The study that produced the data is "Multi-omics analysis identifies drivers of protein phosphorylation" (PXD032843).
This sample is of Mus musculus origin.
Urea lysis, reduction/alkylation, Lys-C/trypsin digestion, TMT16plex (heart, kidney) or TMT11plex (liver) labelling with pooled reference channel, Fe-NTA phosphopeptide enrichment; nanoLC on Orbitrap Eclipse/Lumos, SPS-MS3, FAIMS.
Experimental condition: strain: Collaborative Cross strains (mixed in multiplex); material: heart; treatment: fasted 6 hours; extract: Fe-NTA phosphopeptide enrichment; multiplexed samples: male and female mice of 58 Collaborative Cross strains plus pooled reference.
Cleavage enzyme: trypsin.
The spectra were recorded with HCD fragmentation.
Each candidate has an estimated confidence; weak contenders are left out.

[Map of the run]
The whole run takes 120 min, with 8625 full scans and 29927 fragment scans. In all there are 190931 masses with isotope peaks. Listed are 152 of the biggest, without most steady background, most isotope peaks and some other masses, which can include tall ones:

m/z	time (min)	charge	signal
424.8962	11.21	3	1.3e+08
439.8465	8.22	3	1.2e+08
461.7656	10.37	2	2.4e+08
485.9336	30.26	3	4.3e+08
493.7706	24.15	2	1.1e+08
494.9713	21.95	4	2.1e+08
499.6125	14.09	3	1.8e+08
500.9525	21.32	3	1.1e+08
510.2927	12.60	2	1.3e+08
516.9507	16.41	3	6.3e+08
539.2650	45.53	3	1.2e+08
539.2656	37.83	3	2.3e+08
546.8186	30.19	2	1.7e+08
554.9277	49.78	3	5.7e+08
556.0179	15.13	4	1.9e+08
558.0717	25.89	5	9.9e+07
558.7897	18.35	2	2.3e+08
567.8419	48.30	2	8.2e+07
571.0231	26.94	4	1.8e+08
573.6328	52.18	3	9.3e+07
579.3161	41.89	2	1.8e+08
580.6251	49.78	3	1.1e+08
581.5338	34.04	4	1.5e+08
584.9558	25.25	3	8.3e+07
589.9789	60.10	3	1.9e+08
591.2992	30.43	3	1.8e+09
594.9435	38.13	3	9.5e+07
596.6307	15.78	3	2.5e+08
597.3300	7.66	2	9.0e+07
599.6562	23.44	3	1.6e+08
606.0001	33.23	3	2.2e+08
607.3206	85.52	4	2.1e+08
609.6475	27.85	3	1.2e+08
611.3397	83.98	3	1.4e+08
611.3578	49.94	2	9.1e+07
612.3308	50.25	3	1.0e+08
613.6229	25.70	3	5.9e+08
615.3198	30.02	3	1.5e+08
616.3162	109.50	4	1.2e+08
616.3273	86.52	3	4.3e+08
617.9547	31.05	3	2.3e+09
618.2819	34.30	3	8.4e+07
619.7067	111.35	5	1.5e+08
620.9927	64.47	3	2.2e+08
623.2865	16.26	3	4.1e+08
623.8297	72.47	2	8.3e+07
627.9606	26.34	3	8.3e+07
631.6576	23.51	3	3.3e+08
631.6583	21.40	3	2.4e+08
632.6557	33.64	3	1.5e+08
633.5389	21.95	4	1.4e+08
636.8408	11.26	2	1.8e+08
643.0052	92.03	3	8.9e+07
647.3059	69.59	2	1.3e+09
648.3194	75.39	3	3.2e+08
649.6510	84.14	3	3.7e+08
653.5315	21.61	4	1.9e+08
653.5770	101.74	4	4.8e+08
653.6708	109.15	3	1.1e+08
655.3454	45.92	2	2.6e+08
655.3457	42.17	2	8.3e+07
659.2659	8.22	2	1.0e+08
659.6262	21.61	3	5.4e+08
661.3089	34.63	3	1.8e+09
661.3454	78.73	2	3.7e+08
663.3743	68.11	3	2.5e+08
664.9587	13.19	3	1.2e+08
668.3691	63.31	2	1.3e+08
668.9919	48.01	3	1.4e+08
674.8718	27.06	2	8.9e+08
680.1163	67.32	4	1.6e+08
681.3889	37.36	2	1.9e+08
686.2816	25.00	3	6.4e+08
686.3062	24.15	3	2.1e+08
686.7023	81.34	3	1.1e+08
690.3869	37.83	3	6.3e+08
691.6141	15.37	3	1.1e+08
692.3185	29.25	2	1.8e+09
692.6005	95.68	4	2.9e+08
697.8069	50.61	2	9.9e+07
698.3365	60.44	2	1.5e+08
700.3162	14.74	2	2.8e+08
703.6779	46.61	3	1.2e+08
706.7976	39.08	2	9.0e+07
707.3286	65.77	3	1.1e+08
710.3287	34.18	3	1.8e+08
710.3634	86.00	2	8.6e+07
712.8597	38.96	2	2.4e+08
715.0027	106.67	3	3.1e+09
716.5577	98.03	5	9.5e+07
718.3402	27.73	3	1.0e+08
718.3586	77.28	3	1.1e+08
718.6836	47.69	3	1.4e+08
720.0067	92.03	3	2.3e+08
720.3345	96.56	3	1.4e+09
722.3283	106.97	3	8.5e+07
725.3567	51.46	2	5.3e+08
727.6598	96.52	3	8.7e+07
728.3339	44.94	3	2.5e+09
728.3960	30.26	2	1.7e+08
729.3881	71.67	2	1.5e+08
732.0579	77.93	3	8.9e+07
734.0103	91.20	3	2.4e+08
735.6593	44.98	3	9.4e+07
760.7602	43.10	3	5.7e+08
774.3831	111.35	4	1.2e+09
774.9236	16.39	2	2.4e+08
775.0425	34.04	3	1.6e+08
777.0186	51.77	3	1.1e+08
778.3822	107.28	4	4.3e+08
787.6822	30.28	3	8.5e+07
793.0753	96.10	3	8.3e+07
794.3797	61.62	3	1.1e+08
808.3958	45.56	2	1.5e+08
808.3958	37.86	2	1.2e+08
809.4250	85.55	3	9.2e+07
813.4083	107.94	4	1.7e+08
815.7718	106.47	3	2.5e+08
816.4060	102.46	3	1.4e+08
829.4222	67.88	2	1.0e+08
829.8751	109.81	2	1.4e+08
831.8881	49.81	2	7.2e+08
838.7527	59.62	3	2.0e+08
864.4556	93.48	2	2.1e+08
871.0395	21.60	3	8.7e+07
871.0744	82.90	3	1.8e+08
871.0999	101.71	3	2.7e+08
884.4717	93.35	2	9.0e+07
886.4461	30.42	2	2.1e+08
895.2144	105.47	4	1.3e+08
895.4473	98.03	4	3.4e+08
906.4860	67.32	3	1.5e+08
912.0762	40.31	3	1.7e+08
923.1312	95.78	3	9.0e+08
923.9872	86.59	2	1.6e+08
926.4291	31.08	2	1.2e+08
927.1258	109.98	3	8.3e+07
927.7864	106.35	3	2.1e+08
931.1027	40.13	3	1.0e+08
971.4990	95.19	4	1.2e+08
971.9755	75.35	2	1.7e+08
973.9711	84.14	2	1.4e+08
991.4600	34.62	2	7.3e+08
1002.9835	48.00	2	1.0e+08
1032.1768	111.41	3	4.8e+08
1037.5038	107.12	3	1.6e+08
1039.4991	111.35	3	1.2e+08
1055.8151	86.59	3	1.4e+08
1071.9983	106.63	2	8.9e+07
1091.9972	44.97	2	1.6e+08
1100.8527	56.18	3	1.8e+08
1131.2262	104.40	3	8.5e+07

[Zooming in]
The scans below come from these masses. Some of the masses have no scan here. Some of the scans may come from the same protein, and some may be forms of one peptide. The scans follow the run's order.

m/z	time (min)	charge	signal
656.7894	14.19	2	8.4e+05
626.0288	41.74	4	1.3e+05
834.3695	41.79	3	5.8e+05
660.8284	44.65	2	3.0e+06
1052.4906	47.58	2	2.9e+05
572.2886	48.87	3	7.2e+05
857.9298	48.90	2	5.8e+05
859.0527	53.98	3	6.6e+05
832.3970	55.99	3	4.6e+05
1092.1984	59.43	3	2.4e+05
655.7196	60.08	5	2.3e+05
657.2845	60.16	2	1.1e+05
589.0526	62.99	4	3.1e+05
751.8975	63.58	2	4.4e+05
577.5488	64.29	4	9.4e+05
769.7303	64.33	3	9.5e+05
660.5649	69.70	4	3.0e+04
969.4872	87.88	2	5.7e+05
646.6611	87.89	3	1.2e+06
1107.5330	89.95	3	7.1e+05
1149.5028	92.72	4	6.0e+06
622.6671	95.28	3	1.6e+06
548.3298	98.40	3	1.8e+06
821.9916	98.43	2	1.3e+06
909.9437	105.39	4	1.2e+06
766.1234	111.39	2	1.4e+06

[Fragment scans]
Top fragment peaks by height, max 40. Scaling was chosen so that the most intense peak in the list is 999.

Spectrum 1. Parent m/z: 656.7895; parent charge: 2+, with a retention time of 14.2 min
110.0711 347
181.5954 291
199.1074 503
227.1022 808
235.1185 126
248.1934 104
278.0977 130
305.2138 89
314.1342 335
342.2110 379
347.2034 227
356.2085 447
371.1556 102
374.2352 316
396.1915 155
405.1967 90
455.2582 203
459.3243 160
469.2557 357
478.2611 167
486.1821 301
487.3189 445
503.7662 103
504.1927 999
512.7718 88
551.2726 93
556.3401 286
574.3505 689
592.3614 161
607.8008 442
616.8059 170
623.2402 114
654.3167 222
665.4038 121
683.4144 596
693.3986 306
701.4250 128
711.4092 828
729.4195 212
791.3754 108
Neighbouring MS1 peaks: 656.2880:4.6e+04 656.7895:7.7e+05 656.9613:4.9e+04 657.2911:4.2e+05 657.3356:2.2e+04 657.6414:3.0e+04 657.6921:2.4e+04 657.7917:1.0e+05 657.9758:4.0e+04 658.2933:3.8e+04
Rank 1: [+304.2071]-S[+79.9663]ISHPESGD
Certainty: 99%
Next best: none found
Source protein: Acyl-coenzyme A thioesterase 11 (Acot11, Q8VHQ9)
Labelled peaks: 110.0711 (immonium H), 199.1074 (internal PE-CO), 227.1022 (internal PE), 235.1185 (internal HP), 278.0977 (y3), 305.2138 (whole tag), 314.1342 (internal PES), 356.2085 (b4-H3PO4++), 371.1556 (internal PESG), 396.1915 (b4-H2O++), 405.1967 (b4++), 469.2557 (b6-H3PO4++), 486.1821 (y5-H2O), 487.3189 (b2-H3PO4), 504.1927 (y5), 512.7718 (b7-H3PO4++), 574.3505 (b3-H3PO4), 607.8008 (parent-H3PO4++), 623.2402 (y6-H2O), 654.3167 (b3-H2O), 711.4092 (b4-H3PO4), 791.3754 (b4-H2O)

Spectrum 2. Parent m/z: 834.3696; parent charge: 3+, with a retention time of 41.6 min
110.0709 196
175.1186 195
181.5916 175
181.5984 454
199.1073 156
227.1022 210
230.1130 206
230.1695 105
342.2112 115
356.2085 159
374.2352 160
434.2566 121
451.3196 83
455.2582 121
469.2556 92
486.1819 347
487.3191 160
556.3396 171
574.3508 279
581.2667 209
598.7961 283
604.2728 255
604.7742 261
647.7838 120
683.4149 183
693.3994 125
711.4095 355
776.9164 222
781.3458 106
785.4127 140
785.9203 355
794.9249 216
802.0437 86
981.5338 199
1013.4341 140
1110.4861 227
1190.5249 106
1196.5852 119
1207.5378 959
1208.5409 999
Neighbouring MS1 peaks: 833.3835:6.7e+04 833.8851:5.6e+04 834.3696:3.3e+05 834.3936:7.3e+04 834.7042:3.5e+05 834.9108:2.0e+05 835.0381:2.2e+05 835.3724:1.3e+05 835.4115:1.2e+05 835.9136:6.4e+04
Rank 1: [+304.2071]-S[+79.9663]ISHPESGDPPTMAEGEGYR
Certainty: 90%
Next best: [+304.2071]-SIS[+79.9663]HPESGDPPTMAEGEGYR, 10%
Same sequence; the site is what is uncertain.
Source protein: Acyl-coenzyme A thioesterase 11 (Acot11, Q8VHQ9)
Labelled peaks (best match): 110.0709 (immonium H), 175.1186 (y1), 199.1073 (internal PT), 227.1022 (internal PE), 356.2085 (b4-H3PO4++), 469.2556 (b6-H3PO4++), 486.1819 (internal PESGD), 487.3191 (b2-H3PO4), 574.3508 (b3-H3PO4), 581.2667 (y5), 598.7961 (b9-H3PO4++), 604.2728 (y11++), 604.7742 (y11++ iso1), 647.7838 (b9++), 711.4095 (b4-H3PO4), 781.3458 (y7), 1013.4341 (y9), 1110.4861 (y10), 1196.5852 (b9-H3PO4), 1207.5378 (y11), 1208.5409 (y11 iso1)

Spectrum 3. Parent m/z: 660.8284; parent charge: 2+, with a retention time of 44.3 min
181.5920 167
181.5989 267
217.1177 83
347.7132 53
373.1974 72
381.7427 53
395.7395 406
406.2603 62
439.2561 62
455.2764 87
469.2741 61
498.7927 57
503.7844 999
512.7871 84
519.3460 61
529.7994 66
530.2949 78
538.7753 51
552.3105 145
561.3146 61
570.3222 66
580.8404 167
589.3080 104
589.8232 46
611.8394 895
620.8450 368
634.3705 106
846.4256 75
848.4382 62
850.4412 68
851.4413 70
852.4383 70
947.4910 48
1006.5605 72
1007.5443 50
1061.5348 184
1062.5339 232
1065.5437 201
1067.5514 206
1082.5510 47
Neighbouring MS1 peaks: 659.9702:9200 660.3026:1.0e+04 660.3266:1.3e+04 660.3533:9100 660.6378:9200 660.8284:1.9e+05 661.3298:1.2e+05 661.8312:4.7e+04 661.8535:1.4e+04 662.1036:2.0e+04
Rank 1: [+304.2071]-TIDRFS[+79.9663]PT
Certainty: 98%
Next best: none found
Source protein: Hypermethylated in cancer 1 protein (Hic1, Q9R1Y5)
Labelled peaks: 217.1177 (y2), 395.7395 (b4++), 406.2603 (b1), 469.2741 (b5++), 503.7844 (b6-H3PO4++), 519.3460 (b2), 552.3105 (b7-H3PO4++), 589.3080 (y5-H3PO4), 611.8394 (parent-H3PO4++), 634.3705 (b3), 1006.5605 (b6-H3PO4)

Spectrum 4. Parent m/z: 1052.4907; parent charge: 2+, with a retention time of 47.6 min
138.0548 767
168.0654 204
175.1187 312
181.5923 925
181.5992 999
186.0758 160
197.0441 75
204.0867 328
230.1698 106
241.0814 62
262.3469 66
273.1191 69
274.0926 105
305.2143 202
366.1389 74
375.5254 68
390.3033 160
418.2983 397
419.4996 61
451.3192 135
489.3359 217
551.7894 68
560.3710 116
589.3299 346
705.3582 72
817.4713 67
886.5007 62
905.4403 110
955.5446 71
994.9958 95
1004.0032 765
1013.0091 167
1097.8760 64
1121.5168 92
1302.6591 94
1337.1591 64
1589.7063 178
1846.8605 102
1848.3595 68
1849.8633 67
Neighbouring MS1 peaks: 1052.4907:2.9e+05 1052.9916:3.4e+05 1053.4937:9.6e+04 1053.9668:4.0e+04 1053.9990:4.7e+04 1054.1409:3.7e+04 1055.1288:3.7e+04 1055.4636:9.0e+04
Rank 1: [+304.2071]-LAAQES[+79.9663]SEAEDVTVDR
Certainty: 70%
Next best: [+304.2071]-LAAQESS[+79.9663]EAEDVTVDR, 30%
Same sequence; the site is what is uncertain.
Source protein: WASH complex subunit 2 (Washc2, Q6PGL7)
Labelled peaks (best match): 175.1187 (y1), 273.1191 (y2-NH3), 305.2143 (whole tag), 390.3033 (a1), 418.2983 (b1), 489.3359 (b2), 560.3710 (b3), 589.3299 (y5), 817.4713 (b5), 886.5007 (b6-H3PO4), 1302.6591 (b10-H3PO4)

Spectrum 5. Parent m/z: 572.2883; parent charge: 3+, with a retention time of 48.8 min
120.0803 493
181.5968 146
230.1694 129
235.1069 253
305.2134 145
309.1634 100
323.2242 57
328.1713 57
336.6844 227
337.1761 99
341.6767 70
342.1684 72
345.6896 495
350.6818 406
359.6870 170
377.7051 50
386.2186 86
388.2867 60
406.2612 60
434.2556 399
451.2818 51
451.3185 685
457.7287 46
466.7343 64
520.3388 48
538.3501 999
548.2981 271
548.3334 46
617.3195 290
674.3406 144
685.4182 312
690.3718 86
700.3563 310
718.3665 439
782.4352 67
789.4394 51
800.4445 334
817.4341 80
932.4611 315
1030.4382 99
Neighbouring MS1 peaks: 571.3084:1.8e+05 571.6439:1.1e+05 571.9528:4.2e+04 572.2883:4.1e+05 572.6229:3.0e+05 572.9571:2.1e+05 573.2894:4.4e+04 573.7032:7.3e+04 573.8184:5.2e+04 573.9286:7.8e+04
Rank 1: [+304.2071]-ENS[+79.9663]TVDFSK[+304.2071]
Certainty: 95%
Next best: none found
Source protein: Anion exchange protein (Slc4a7, J9RV59) (or a close relative)
Labelled peaks: 120.0803 (immonium F), 235.1069 (internal FS), 305.2134 (whole tag), 406.2612 (a1), 434.2556 (b1), 451.3185 (y1), 520.3388 (y2-H2O), 538.3501 (y2), 548.2981 (b2), 617.3195 (b3-H3PO4), 685.4182 (y3), 718.3665 (b4-H3PO4), 782.4352 (y4-H2O), 800.4445 (y4), 817.4341 (b5-H3PO4), 932.4611 (b6-H3PO4), 1030.4382 (b6)

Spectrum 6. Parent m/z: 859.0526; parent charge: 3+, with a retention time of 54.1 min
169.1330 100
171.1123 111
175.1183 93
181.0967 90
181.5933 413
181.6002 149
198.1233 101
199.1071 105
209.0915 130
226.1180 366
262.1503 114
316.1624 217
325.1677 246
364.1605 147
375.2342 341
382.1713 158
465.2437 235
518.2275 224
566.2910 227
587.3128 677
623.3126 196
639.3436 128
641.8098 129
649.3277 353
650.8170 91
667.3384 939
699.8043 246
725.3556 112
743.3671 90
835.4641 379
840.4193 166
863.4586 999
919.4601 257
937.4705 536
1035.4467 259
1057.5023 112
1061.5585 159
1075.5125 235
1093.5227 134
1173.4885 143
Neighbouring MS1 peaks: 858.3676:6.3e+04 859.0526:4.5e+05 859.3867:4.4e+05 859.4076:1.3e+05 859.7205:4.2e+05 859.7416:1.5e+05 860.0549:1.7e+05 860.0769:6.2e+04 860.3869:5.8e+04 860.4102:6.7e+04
Rank 1: [+304.2071]-C[+57.0215]TTPVPTPQSS[+79.9663]PPSS[+79.9663]PDLSR
Certainty: 70%
Next best: [+304.2071]-C[+57.0215]TTPVPTPQSS[+79.9663]PPS[+79.9663]SPDLSR, 15%; [+304.2071]-C[+57.0215]TTPVPTPQS[+79.9663]SPPSS[+79.9663]PDLSR, 10%
Same sequence; the site is what is uncertain.
Source protein: Anion exchange protein (Slc4a7, J9RV59)
Labelled peaks (best match): 171.1123 (internal TP-CO), 175.1183 (y1), 181.0967 (internal TP-H2O), 198.1233 (internal PQ-CO), 199.1071 (internal TP), 226.1180 (internal PQ), 262.1503 (y2), 375.2342 (y3), 465.2437 (b1), 518.2275 (y9++), 566.2910 (b2), 587.3128 (y5), 639.3436 (a3), 649.3277 (b3-H2O), 667.3384 (b3), 743.3671 (y7-H3PO4), 835.4641 (a5), 840.4193 (y8-H3PO4), 863.4586 (b5), 937.4705 (y9-H3PO4), 1035.4467 (y9), 1061.5585 (b7)

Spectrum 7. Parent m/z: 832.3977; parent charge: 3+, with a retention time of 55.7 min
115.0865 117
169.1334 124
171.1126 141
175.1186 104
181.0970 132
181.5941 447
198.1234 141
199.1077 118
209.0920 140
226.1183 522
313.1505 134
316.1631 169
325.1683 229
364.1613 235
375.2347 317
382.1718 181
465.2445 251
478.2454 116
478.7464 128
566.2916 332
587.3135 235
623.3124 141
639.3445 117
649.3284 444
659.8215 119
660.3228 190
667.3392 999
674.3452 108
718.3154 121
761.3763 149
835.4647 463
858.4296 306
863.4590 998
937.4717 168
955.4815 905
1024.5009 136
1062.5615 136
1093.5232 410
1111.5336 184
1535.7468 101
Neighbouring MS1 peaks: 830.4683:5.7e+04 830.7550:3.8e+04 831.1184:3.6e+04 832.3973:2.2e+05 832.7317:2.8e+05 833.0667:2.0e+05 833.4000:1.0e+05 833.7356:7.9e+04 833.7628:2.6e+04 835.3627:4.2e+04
Rank 1: [+304.2071]-C[+57.0215]TTPVPTPQSS[+79.9663]PPSSPDLSR
Certainty: 95%
Next best: none found
Source protein: Anion exchange protein (Slc4a7, J9RV59)
Labelled peaks: 171.1126 (internal TP-CO), 175.1186 (y1), 181.0970 (internal TP-H2O), 198.1234 (internal PQ-CO), 199.1077 (internal TP), 226.1183 (internal PQ), 313.1505 (internal PQS), 375.2347 (y3), 465.2445 (b1), 478.2454 (y9++), 478.7464 (y9++ iso1), 566.2916 (b2), 587.3135 (y5), 639.3445 (a3), 649.3284 (b3-H2O), 667.3392 (b3), 674.3452 (y6), 761.3763 (y7), 835.4647 (a5), 858.4296 (y8), 863.4590 (b5), 937.4717 (y9-H2O), 955.4815 (y9), 1024.5009 (y10-H3PO4), 1111.5336 (y11-H3PO4)

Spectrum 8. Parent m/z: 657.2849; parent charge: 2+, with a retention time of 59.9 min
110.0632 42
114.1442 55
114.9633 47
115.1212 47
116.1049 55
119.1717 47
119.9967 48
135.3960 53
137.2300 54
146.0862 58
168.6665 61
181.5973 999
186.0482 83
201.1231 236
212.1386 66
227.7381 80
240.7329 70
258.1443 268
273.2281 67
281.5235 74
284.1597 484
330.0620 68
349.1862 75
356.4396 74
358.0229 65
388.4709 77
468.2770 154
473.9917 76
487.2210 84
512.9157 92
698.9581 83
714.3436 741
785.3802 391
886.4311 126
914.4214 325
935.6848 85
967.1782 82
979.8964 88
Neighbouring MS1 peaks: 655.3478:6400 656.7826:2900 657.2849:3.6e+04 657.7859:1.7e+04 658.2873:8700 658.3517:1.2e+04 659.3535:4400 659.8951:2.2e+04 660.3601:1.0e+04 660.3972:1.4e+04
Rank 1: [+304.2071]-YMDAETS[+79.9663]L
Certainty: 85%
Next best: [+304.2071]-YMDAET[+79.9663]SL, 10%
Same sequence; the site is what is uncertain.
Source protein: Anion exchange protein (Slc4a7, J9RV59)
Labelled peaks (best match): 201.1231 (y2-H3PO4), 468.2770 (b1), 714.3436 (b3), 785.3802 (b4), 886.4311 (a5), 914.4214 (b5)

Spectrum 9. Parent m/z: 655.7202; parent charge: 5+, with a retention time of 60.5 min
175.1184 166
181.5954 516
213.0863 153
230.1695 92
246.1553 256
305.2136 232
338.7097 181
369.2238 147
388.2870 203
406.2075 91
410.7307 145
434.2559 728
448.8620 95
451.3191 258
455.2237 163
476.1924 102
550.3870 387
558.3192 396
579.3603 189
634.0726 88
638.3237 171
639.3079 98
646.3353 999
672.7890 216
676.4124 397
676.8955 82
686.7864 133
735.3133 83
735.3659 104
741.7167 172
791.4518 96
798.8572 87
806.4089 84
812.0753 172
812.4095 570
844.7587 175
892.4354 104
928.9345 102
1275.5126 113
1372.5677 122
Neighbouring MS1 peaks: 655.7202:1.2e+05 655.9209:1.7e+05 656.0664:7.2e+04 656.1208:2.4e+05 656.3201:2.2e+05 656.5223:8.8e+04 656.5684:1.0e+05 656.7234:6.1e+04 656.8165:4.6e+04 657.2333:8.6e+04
Rank 1: [+304.2071]-EPDPPDDRDAS[+79.9663]DVEDEK[+304.2071]PPLPPR
Certainty: 90%
Next best: none found
Source protein: Phosphatidylinositol 3,4,5-trisphosphate 5-phosphatase 2 (Inppl1, Q6P549)
Labelled peaks: 175.1184 (y1), 305.2136 (whole tag), 338.7097 (y6++), 369.2238 (y3), 434.2559 (b1), 579.3603 (y5), 646.3353 (b3), 676.4124 (y6), 676.8955 (y9++), 798.8572 (b12-H3PO4++)

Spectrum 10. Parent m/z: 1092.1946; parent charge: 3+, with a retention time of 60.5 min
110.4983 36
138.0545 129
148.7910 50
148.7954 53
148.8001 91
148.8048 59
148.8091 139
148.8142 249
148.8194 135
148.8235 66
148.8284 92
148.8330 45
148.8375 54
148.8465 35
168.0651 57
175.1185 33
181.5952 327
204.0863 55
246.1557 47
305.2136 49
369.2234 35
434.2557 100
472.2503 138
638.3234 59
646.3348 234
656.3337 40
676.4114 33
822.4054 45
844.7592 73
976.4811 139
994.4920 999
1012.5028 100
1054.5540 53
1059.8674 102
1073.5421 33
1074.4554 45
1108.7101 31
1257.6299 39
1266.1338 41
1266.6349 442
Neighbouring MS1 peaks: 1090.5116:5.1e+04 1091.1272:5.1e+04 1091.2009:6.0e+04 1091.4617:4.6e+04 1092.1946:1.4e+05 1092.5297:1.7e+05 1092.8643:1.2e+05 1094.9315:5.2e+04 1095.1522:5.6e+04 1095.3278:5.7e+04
The same neutral mass as scan 9, at another charge and at about the same time. The peaks in common include that scan's b1, b3, y1, y3 and y6.
Rank 1: [+304.2071]-EPDPPDDRDAS[+79.9663]DVEDEK[+304.2071]PPLPPR
Certainty: 90%
Next best: none found
Source protein: Phosphatidylinositol 3,4,5-trisphosphate 5-phosphatase 2 (Inppl1, Q6P549)
Labelled peaks: 175.1185 (y1), 305.2136 (whole tag), 369.2234 (y3), 434.2557 (b1), 646.3348 (b3), 676.4114 (y6), 1108.7101 (y7), 1266.1338 (y20-H3PO4++)

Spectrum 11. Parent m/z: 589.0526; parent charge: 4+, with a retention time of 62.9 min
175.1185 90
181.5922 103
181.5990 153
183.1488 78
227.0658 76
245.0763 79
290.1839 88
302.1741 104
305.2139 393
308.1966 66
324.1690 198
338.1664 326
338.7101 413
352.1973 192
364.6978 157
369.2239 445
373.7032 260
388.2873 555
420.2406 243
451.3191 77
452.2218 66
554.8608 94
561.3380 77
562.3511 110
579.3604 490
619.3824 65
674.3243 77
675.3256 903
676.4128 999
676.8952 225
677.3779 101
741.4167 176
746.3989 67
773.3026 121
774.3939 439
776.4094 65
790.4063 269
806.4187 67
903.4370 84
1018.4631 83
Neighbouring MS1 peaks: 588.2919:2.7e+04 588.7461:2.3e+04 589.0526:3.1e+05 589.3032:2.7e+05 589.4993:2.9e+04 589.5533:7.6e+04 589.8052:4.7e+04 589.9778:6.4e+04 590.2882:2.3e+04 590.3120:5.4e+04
Relative to scan 10, this peptide measures about 921.38 Da lighter. Shared peaks include scan 10's y1, y3 and y6.
Rank 1: [+304.2071]-DAS[+79.9663]DVEDEK[+304.2071]PPLPPR
Certainty: 99%
Next best: none found
Source protein: Phosphatidylinositol 3,4,5-trisphosphate 5-phosphatase 2 (Inppl1, Q6P549)
Labelled peaks: 175.1185 (y1), 227.0658 (internal ED-H2O), 245.0763 (internal ED), 290.1839 (y5++), 305.2139 (whole tag), 308.1966 (internal PPL), 338.7101 (y6++), 352.1973 (y3-NH3), 369.2239 (y3), 420.2406 (b1), 554.8608 (y7++), 562.3511 (internal EK[+304.2071]), 579.3604 (y5), 619.3824 (y8++), 675.3256 (b4-H3PO4), 676.4128 (y6), 676.8952 (y9++), 677.3779 (internal DEK[+304.2071]), 741.4167 (y10++), 773.3026 (b4), 774.3939 (b5-H3PO4), 790.4063 (b9-H3PO4++), 806.4187 (internal EDEK[+304.2071]), 903.4370 (b6-H3PO4), 1018.4631 (b7-H3PO4)

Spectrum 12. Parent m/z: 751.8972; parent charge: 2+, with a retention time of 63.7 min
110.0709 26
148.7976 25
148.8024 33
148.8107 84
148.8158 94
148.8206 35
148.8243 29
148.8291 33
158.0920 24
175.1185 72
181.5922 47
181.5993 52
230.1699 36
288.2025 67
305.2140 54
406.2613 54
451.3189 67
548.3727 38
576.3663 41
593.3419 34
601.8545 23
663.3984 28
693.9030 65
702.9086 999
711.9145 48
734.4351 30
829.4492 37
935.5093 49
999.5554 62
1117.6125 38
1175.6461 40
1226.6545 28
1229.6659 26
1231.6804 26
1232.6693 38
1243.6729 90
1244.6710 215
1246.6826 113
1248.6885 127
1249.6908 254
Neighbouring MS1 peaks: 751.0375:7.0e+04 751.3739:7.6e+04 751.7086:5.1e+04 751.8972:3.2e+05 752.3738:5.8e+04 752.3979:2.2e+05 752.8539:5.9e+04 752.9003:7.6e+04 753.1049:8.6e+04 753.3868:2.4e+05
Rank 1: [+304.2071]-TGLSASNLS[+79.9663]LR
Certainty: 95%
Next best: [+304.2071]-TGLSAS[+79.9663]NLSLR, 5%
Same sequence; the site is what is uncertain.
Source protein: Anion exchange protein (Slc4a7, J9RV59)
Labelled peaks (best match): 158.0920 (y1-NH3), 175.1185 (y1), 288.2025 (y2), 305.2140 (whole tag), 406.2613 (b1), 548.3727 (a3), 576.3663 (b3), 663.3984 (b4), 702.9086 (parent-H3PO4++), 734.4351 (b5), 829.4492 (y8-H3PO4), 935.5093 (b7), 999.5554 (y10-H3PO4), 1117.6125 (b9-H3PO4)

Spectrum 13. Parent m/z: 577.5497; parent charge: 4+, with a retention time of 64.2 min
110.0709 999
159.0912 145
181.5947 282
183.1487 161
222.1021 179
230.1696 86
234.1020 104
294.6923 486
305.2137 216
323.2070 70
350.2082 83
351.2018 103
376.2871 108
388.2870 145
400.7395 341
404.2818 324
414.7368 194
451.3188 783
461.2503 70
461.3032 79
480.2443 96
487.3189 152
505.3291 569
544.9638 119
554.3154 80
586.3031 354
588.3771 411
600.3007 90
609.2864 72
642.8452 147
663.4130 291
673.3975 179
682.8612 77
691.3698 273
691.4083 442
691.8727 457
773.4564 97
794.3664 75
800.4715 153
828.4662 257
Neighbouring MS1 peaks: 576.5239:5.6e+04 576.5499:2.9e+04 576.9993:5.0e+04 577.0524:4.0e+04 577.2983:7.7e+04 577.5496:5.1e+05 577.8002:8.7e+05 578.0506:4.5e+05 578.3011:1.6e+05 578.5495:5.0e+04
Rank 1: [+304.2071]-VTWHPLS[+79.9663]AEEGQHK[+304.2071]
Certainty: 99%
Next best: none found
Source protein: Collagen alpha-1(XIV) chain (Col14a1, Q80X19)
Labelled peaks: 110.0709 (immonium H), 159.0912 (immonium W), 294.6923 (y2++), 305.2137 (whole tag), 350.2082 (y3-NH3++), 376.2871 (a1), 404.2818 (b1), 414.7368 (b4++), 451.3188 (y1), 487.3189 (b2-H2O), 505.3291 (b2), 554.3154 (b7-H3PO4++), 586.3031 (y8-H3PO4++), 588.3771 (y2), 642.8452 (y9-H3PO4++), 663.4130 (a3), 673.3975 (b3-H2O), 691.3698 (y10-H3PO4++), 691.4083 (b3), 691.8727 (y10-H3PO4++ iso1), 773.4564 (y4), 800.4715 (a4), 828.4662 (b4)

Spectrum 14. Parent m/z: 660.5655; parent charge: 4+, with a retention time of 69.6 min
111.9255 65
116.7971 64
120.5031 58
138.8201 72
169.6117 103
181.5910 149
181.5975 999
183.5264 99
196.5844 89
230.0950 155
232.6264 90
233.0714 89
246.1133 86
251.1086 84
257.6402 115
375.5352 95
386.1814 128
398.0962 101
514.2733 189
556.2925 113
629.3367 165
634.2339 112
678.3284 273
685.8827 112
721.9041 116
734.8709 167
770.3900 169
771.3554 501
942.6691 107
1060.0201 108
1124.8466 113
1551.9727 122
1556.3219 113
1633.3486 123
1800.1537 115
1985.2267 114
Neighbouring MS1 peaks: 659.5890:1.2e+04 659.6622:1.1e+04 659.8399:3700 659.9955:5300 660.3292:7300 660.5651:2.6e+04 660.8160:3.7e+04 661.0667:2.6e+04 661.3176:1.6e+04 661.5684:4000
Rank 1: [+304.2071]-IRES[+79.9663]IQEDLAEEAPC[+57.0215]PQGGR
Certainty: 90%
Next best: none found
Source protein: Phosphatidylinositol 3,4,5-trisphosphate 5-phosphatase 2 (Inppl1, Q6P549)
Labelled peaks: 257.6402 (y5++), 386.1814 (y7++), 514.2733 (y5), 556.2925 (b6++), 629.3367 (b8-H3PO4++), 678.3284 (b8++), 685.8827 (b9-H3PO4++), 734.8709 (b9++), 770.3900 (b10++), 771.3554 (y7)

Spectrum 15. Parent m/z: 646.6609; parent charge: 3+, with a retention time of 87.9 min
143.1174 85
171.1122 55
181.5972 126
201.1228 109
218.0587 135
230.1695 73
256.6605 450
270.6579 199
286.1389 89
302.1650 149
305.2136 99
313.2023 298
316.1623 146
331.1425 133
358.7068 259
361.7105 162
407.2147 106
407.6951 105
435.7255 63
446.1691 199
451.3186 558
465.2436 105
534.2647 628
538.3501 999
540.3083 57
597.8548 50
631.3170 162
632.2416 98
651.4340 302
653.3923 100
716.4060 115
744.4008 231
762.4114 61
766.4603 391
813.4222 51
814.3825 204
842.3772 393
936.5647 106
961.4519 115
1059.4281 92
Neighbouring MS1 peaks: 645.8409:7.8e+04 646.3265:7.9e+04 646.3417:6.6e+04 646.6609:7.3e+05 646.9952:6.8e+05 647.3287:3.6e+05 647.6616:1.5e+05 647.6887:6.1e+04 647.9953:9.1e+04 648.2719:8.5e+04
Rank 1: [+304.2071]-C[+57.0215]S[+79.9663]PLC[+57.0215]GLDLSK[+304.2071]
Certainty: 99%
Next best: none found
Source protein: Hypermethylated in cancer 1 protein (Hic1, Q9R1Y5)
Labelled peaks: 143.1174 (internal GL-CO), 171.1122 (internal GL), 201.1228 (internal LS), 218.0587 (internal C[+57.0215]G), 286.1389 (internal GLD), 305.2136 (whole tag), 331.1425 (internal LC[+57.0215]G), 446.1691 (internal C[+57.0215]GLD), 451.3186 (y1), 465.2436 (b1), 534.2647 (b2-H3PO4), 538.3501 (y2), 631.3170 (b3-H3PO4), 632.2416 (b2), 651.4340 (y3), 744.4008 (b4-H3PO4), 766.4603 (y4), 814.3825 (a4), 842.3772 (b4), 936.5647 (y6), 961.4519 (b6-H3PO4), 1059.4281 (b6)

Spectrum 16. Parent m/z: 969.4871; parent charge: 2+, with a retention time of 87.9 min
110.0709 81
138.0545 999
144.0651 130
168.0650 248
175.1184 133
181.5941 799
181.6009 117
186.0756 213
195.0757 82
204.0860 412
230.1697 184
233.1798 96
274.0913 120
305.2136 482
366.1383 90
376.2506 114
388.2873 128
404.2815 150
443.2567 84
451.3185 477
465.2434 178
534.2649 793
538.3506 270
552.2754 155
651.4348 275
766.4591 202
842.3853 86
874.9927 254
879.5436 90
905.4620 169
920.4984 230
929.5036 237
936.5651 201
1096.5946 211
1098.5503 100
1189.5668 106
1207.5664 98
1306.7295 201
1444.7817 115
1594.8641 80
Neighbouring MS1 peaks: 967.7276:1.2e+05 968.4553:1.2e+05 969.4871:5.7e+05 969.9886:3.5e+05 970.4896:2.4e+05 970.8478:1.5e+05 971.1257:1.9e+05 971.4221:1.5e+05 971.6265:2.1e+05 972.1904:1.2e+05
Same neutral mass as scan 15, at another charge and at about the same time. The peaks in common include scan 15's b1, b4, y1, y2, y3, y4 and y6.
Rank 1: [+304.2071]-C[+57.0215]S[+79.9663]PLC[+57.0215]GLDLSK[+304.2071]
Certainty: 99%
Next best: none found
Source protein: Hypermethylated in cancer 1 protein (Hic1, Q9R1Y5)
Labelled peaks: 305.2136 (whole tag), 451.3185 (y1), 465.2434 (b1), 534.2649 (b2-H3PO4), 538.3506 (y2), 651.4348 (y3), 766.4591 (y4), 842.3853 (b4), 879.5436 (y5), 920.4984 (parent-H3PO4++), 936.5651 (y6), 1096.5946 (y7), 1189.5668 (b8-H3PO4), 1306.7295 (y9)

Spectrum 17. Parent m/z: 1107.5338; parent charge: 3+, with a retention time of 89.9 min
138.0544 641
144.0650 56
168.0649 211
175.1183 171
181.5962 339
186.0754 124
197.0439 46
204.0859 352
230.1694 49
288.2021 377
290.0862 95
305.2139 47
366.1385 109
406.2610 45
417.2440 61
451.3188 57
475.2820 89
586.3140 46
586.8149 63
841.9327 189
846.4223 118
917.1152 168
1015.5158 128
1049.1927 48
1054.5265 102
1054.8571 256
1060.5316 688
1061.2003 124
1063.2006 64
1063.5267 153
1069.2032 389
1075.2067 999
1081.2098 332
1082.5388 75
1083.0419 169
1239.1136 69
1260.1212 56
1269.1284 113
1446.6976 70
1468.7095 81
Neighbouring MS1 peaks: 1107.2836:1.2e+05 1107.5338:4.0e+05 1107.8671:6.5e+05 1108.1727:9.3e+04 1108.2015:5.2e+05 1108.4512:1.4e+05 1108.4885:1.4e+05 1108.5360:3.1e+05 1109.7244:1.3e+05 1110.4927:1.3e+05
Rank 1: [+304.2071]-TS[+79.9663]PDSERPPASEPVWERPWSVEEIR
Certainty: 80%
Next best: [+304.2071]-TSPDS[+79.9663]ERPPASEPVWERPWSVEEIR, 5%
Same sequence; the site is what is uncertain.
Source protein: WASH complex subunit 2 (Washc2, Q6PGL7)
Labelled peaks (best match): 175.1183 (y1), 288.2021 (y2), 305.2139 (whole tag), 406.2610 (b1), 417.2440 (y3), 475.2820 (b2-H3PO4), 586.3140 (y9++), 586.8149 (y9++ iso1), 841.9327 (y13++), 1015.5158 (y8), 1082.5388 (y18++), 1083.0419 (y18++ iso1), 1260.1212 (y21-NH3++)

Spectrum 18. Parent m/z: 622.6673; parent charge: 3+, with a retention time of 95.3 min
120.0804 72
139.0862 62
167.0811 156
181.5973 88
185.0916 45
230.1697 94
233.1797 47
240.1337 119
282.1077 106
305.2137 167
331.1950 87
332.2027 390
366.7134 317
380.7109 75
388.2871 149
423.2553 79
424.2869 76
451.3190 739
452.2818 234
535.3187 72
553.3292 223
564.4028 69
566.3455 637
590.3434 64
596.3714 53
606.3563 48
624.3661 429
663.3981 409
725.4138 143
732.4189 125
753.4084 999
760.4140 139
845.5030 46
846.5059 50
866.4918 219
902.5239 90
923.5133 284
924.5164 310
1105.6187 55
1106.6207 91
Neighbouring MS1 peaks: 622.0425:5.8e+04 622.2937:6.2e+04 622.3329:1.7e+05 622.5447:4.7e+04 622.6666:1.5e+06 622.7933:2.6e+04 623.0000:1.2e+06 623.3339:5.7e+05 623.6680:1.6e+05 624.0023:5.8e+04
Rank 1: [+304.2071]-FTAELGLS[+79.9663]PDK[+304.2071]
Certainty: 99%
Next best: none found
Source protein: Hypermethylated in cancer 1 protein (Hic1, Q9R1Y5)
Labelled peaks: 120.0804 (immonium F), 305.2137 (whole tag), 332.2027 (y3++), 366.7134 (y4-H3PO4++), 423.2553 (y5-H3PO4++), 424.2869 (a1), 451.3190 (y1), 452.2818 (b1), 535.3187 (b2-H2O), 553.3292 (b2), 566.3455 (y2), 596.3714 (a3), 606.3563 (b3-H2O), 624.3661 (b3), 663.3981 (y3), 725.4138 (a4), 732.4189 (y4-H3PO4), 753.4084 (b4), 845.5030 (y5-H3PO4), 846.5059 (y5-H3PO4 iso1), 866.4918 (b5), 902.5239 (y6-H3PO4), 923.5133 (b6), 924.5164 (b6 iso1), 1105.6187 (b8-H3PO4)

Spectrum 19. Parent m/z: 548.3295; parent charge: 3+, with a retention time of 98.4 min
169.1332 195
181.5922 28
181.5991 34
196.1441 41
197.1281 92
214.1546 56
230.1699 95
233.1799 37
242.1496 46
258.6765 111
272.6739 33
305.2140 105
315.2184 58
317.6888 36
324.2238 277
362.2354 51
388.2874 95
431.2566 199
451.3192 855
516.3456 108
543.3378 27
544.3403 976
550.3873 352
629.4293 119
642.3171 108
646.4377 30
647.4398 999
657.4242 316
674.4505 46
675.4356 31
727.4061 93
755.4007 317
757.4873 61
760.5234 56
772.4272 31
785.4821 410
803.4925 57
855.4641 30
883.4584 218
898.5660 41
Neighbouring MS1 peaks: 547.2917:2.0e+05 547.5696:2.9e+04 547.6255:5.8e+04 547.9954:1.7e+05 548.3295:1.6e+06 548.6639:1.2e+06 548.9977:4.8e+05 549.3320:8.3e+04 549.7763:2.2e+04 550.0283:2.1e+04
Rank 1: [+304.2071]-GS[+79.9663]LLQIPVK[+304.2071]
Certainty: 99%
Next best: none found
Source protein: Anion exchange protein (Slc4a7, J9RV59)
Labelled peaks: 169.1332 (internal PV-CO), 197.1281 (internal PV), 214.1546 (internal LQ-CO), 242.1496 (internal LQ), 305.2140 (whole tag), 324.2238 (y3++), 362.2354 (b1), 431.2566 (b2-H3PO4), 451.3192 (y1), 544.3403 (b3-H3PO4), 550.3873 (y2), 629.4293 (y3-H2O), 642.3171 (b3), 647.4398 (y3), 657.4242 (b4-H3PO4), 727.4061 (a4), 755.4007 (b4), 760.5234 (y4), 785.4821 (b5-H3PO4), 855.4641 (a5), 883.4584 (b5), 898.5660 (b6-H3PO4)

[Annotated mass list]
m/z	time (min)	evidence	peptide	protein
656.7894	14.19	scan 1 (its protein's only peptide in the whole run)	[+304.2071]-S[+79.9663]ISHPESGD	Acot11 (rests on one peptide)
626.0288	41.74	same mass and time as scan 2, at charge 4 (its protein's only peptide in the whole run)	[+304.2071]-S[+79.9663]ISHPESGDPPTMAEGEGYR (site uncertain)	Acot11 (rests on one peptide)
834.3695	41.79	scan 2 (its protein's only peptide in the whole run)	[+304.2071]-S[+79.9663]ISHPESGDPPTMAEGEGYR (site uncertain)	Acot11 (rests on one peptide)
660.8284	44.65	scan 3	[+304.2071]-TIDRFS[+79.9663]PT	Hic1
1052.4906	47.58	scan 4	[+304.2071]-LAAQES[+79.9663]SEAEDVTVDR (site uncertain)	Washc2
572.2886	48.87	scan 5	[+304.2071]-ENS[+79.9663]TVDFSK[+304.2071]	Slc4a7 (or a close relative)
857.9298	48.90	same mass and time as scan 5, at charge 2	[+304.2071]-ENS[+79.9663]TVDFSK[+304.2071]	Slc4a7 (or a close relative)
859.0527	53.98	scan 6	[+304.2071]-C[+57.0215]TTPVPTPQSS[+79.9663]PPSS[+79.9663]PDLSR (site uncertain)	Slc4a7
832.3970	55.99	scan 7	[+304.2071]-C[+57.0215]TTPVPTPQSS[+79.9663]PPSSPDLSR	Slc4a7
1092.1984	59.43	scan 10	[+304.2071]-EPDPPDDRDAS[+79.9663]DVEDEK[+304.2071]PPLPPR	Inppl1
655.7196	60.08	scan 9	[+304.2071]-EPDPPDDRDAS[+79.9663]DVEDEK[+304.2071]PPLPPR	Inppl1
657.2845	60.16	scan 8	[+304.2071]-YMDAETS[+79.9663]L (site uncertain)	Slc4a7
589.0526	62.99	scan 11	[+304.2071]-DAS[+79.9663]DVEDEK[+304.2071]PPLPPR	Inppl1
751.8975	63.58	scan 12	[+304.2071]-TGLSASNLS[+79.9663]LR (site uncertain)	Slc4a7
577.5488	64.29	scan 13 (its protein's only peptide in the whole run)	[+304.2071]-VTWHPLS[+79.9663]AEEGQHK[+304.2071]	Col14a1 (rests on one peptide)
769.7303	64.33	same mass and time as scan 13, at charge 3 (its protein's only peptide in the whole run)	[+304.2071]-VTWHPLS[+79.9663]AEEGQHK[+304.2071]	Col14a1 (rests on one peptide)
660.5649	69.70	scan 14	[+304.2071]-IRES[+79.9663]IQEDLAEEAPC[+57.0215]PQGGR	Inppl1
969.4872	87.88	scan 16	[+304.2071]-C[+57.0215]S[+79.9663]PLC[+57.0215]GLDLSK[+304.2071]	Hic1
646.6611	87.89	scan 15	[+304.2071]-C[+57.0215]S[+79.9663]PLC[+57.0215]GLDLSK[+304.2071]	Hic1
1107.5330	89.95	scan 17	[+304.2071]-TS[+79.9663]PDSERPPASEPVWERPWSVEEIR (site uncertain)	Washc2
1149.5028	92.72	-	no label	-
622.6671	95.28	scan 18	[+304.2071]-FTAELGLS[+79.9663]PDK[+304.2071]	Hic1
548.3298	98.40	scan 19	[+304.2071]-GS[+79.9663]LLQIPVK[+304.2071]	Slc4a7
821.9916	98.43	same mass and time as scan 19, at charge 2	[+304.2071]-GS[+79.9663]LLQIPVK[+304.2071]	Slc4a7
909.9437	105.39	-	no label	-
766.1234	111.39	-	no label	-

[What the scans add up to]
- Scans 1 and 2: 2 peptides of Acyl-coenzyme A thioesterase 11 (Acot11, Q8VHQ9). These scans cover residues 25-44 of its 594 residues.
- Scans 3, 15, 16 and 18: 3 peptides of Hypermethylated in cancer 1 protein (Hic1, Q9R1Y5). These scans cover residues 236-246, 697-707 and 726-733 of its 733 residues.
- Scans 4 and 17: 2 peptides of WASH complex subunit 2 (Washc2, Q6PGL7). These scans cover residues 4-28 and 1043-1058 of its 1334 residues.
- Scans 5, 6, 7, 8, 12 and 19: 5 peptides of Anion exchange protein (Slc4a7, J9RV59). These scans cover residues 268-278, 304-323, 409-417, 1179-1187 and 1247-1254 of its 1254 residues. 1 of the peptides could also come from a close relative.
- Scans 9, 10, 11 and 14: 3 peptides of Phosphatidylinositol 3,4,5-trisphosphate 5-phosphatase 2 (Inppl1, Q6P549). These scans cover residues 122-144 and 1172-1191 of its 1257 residues.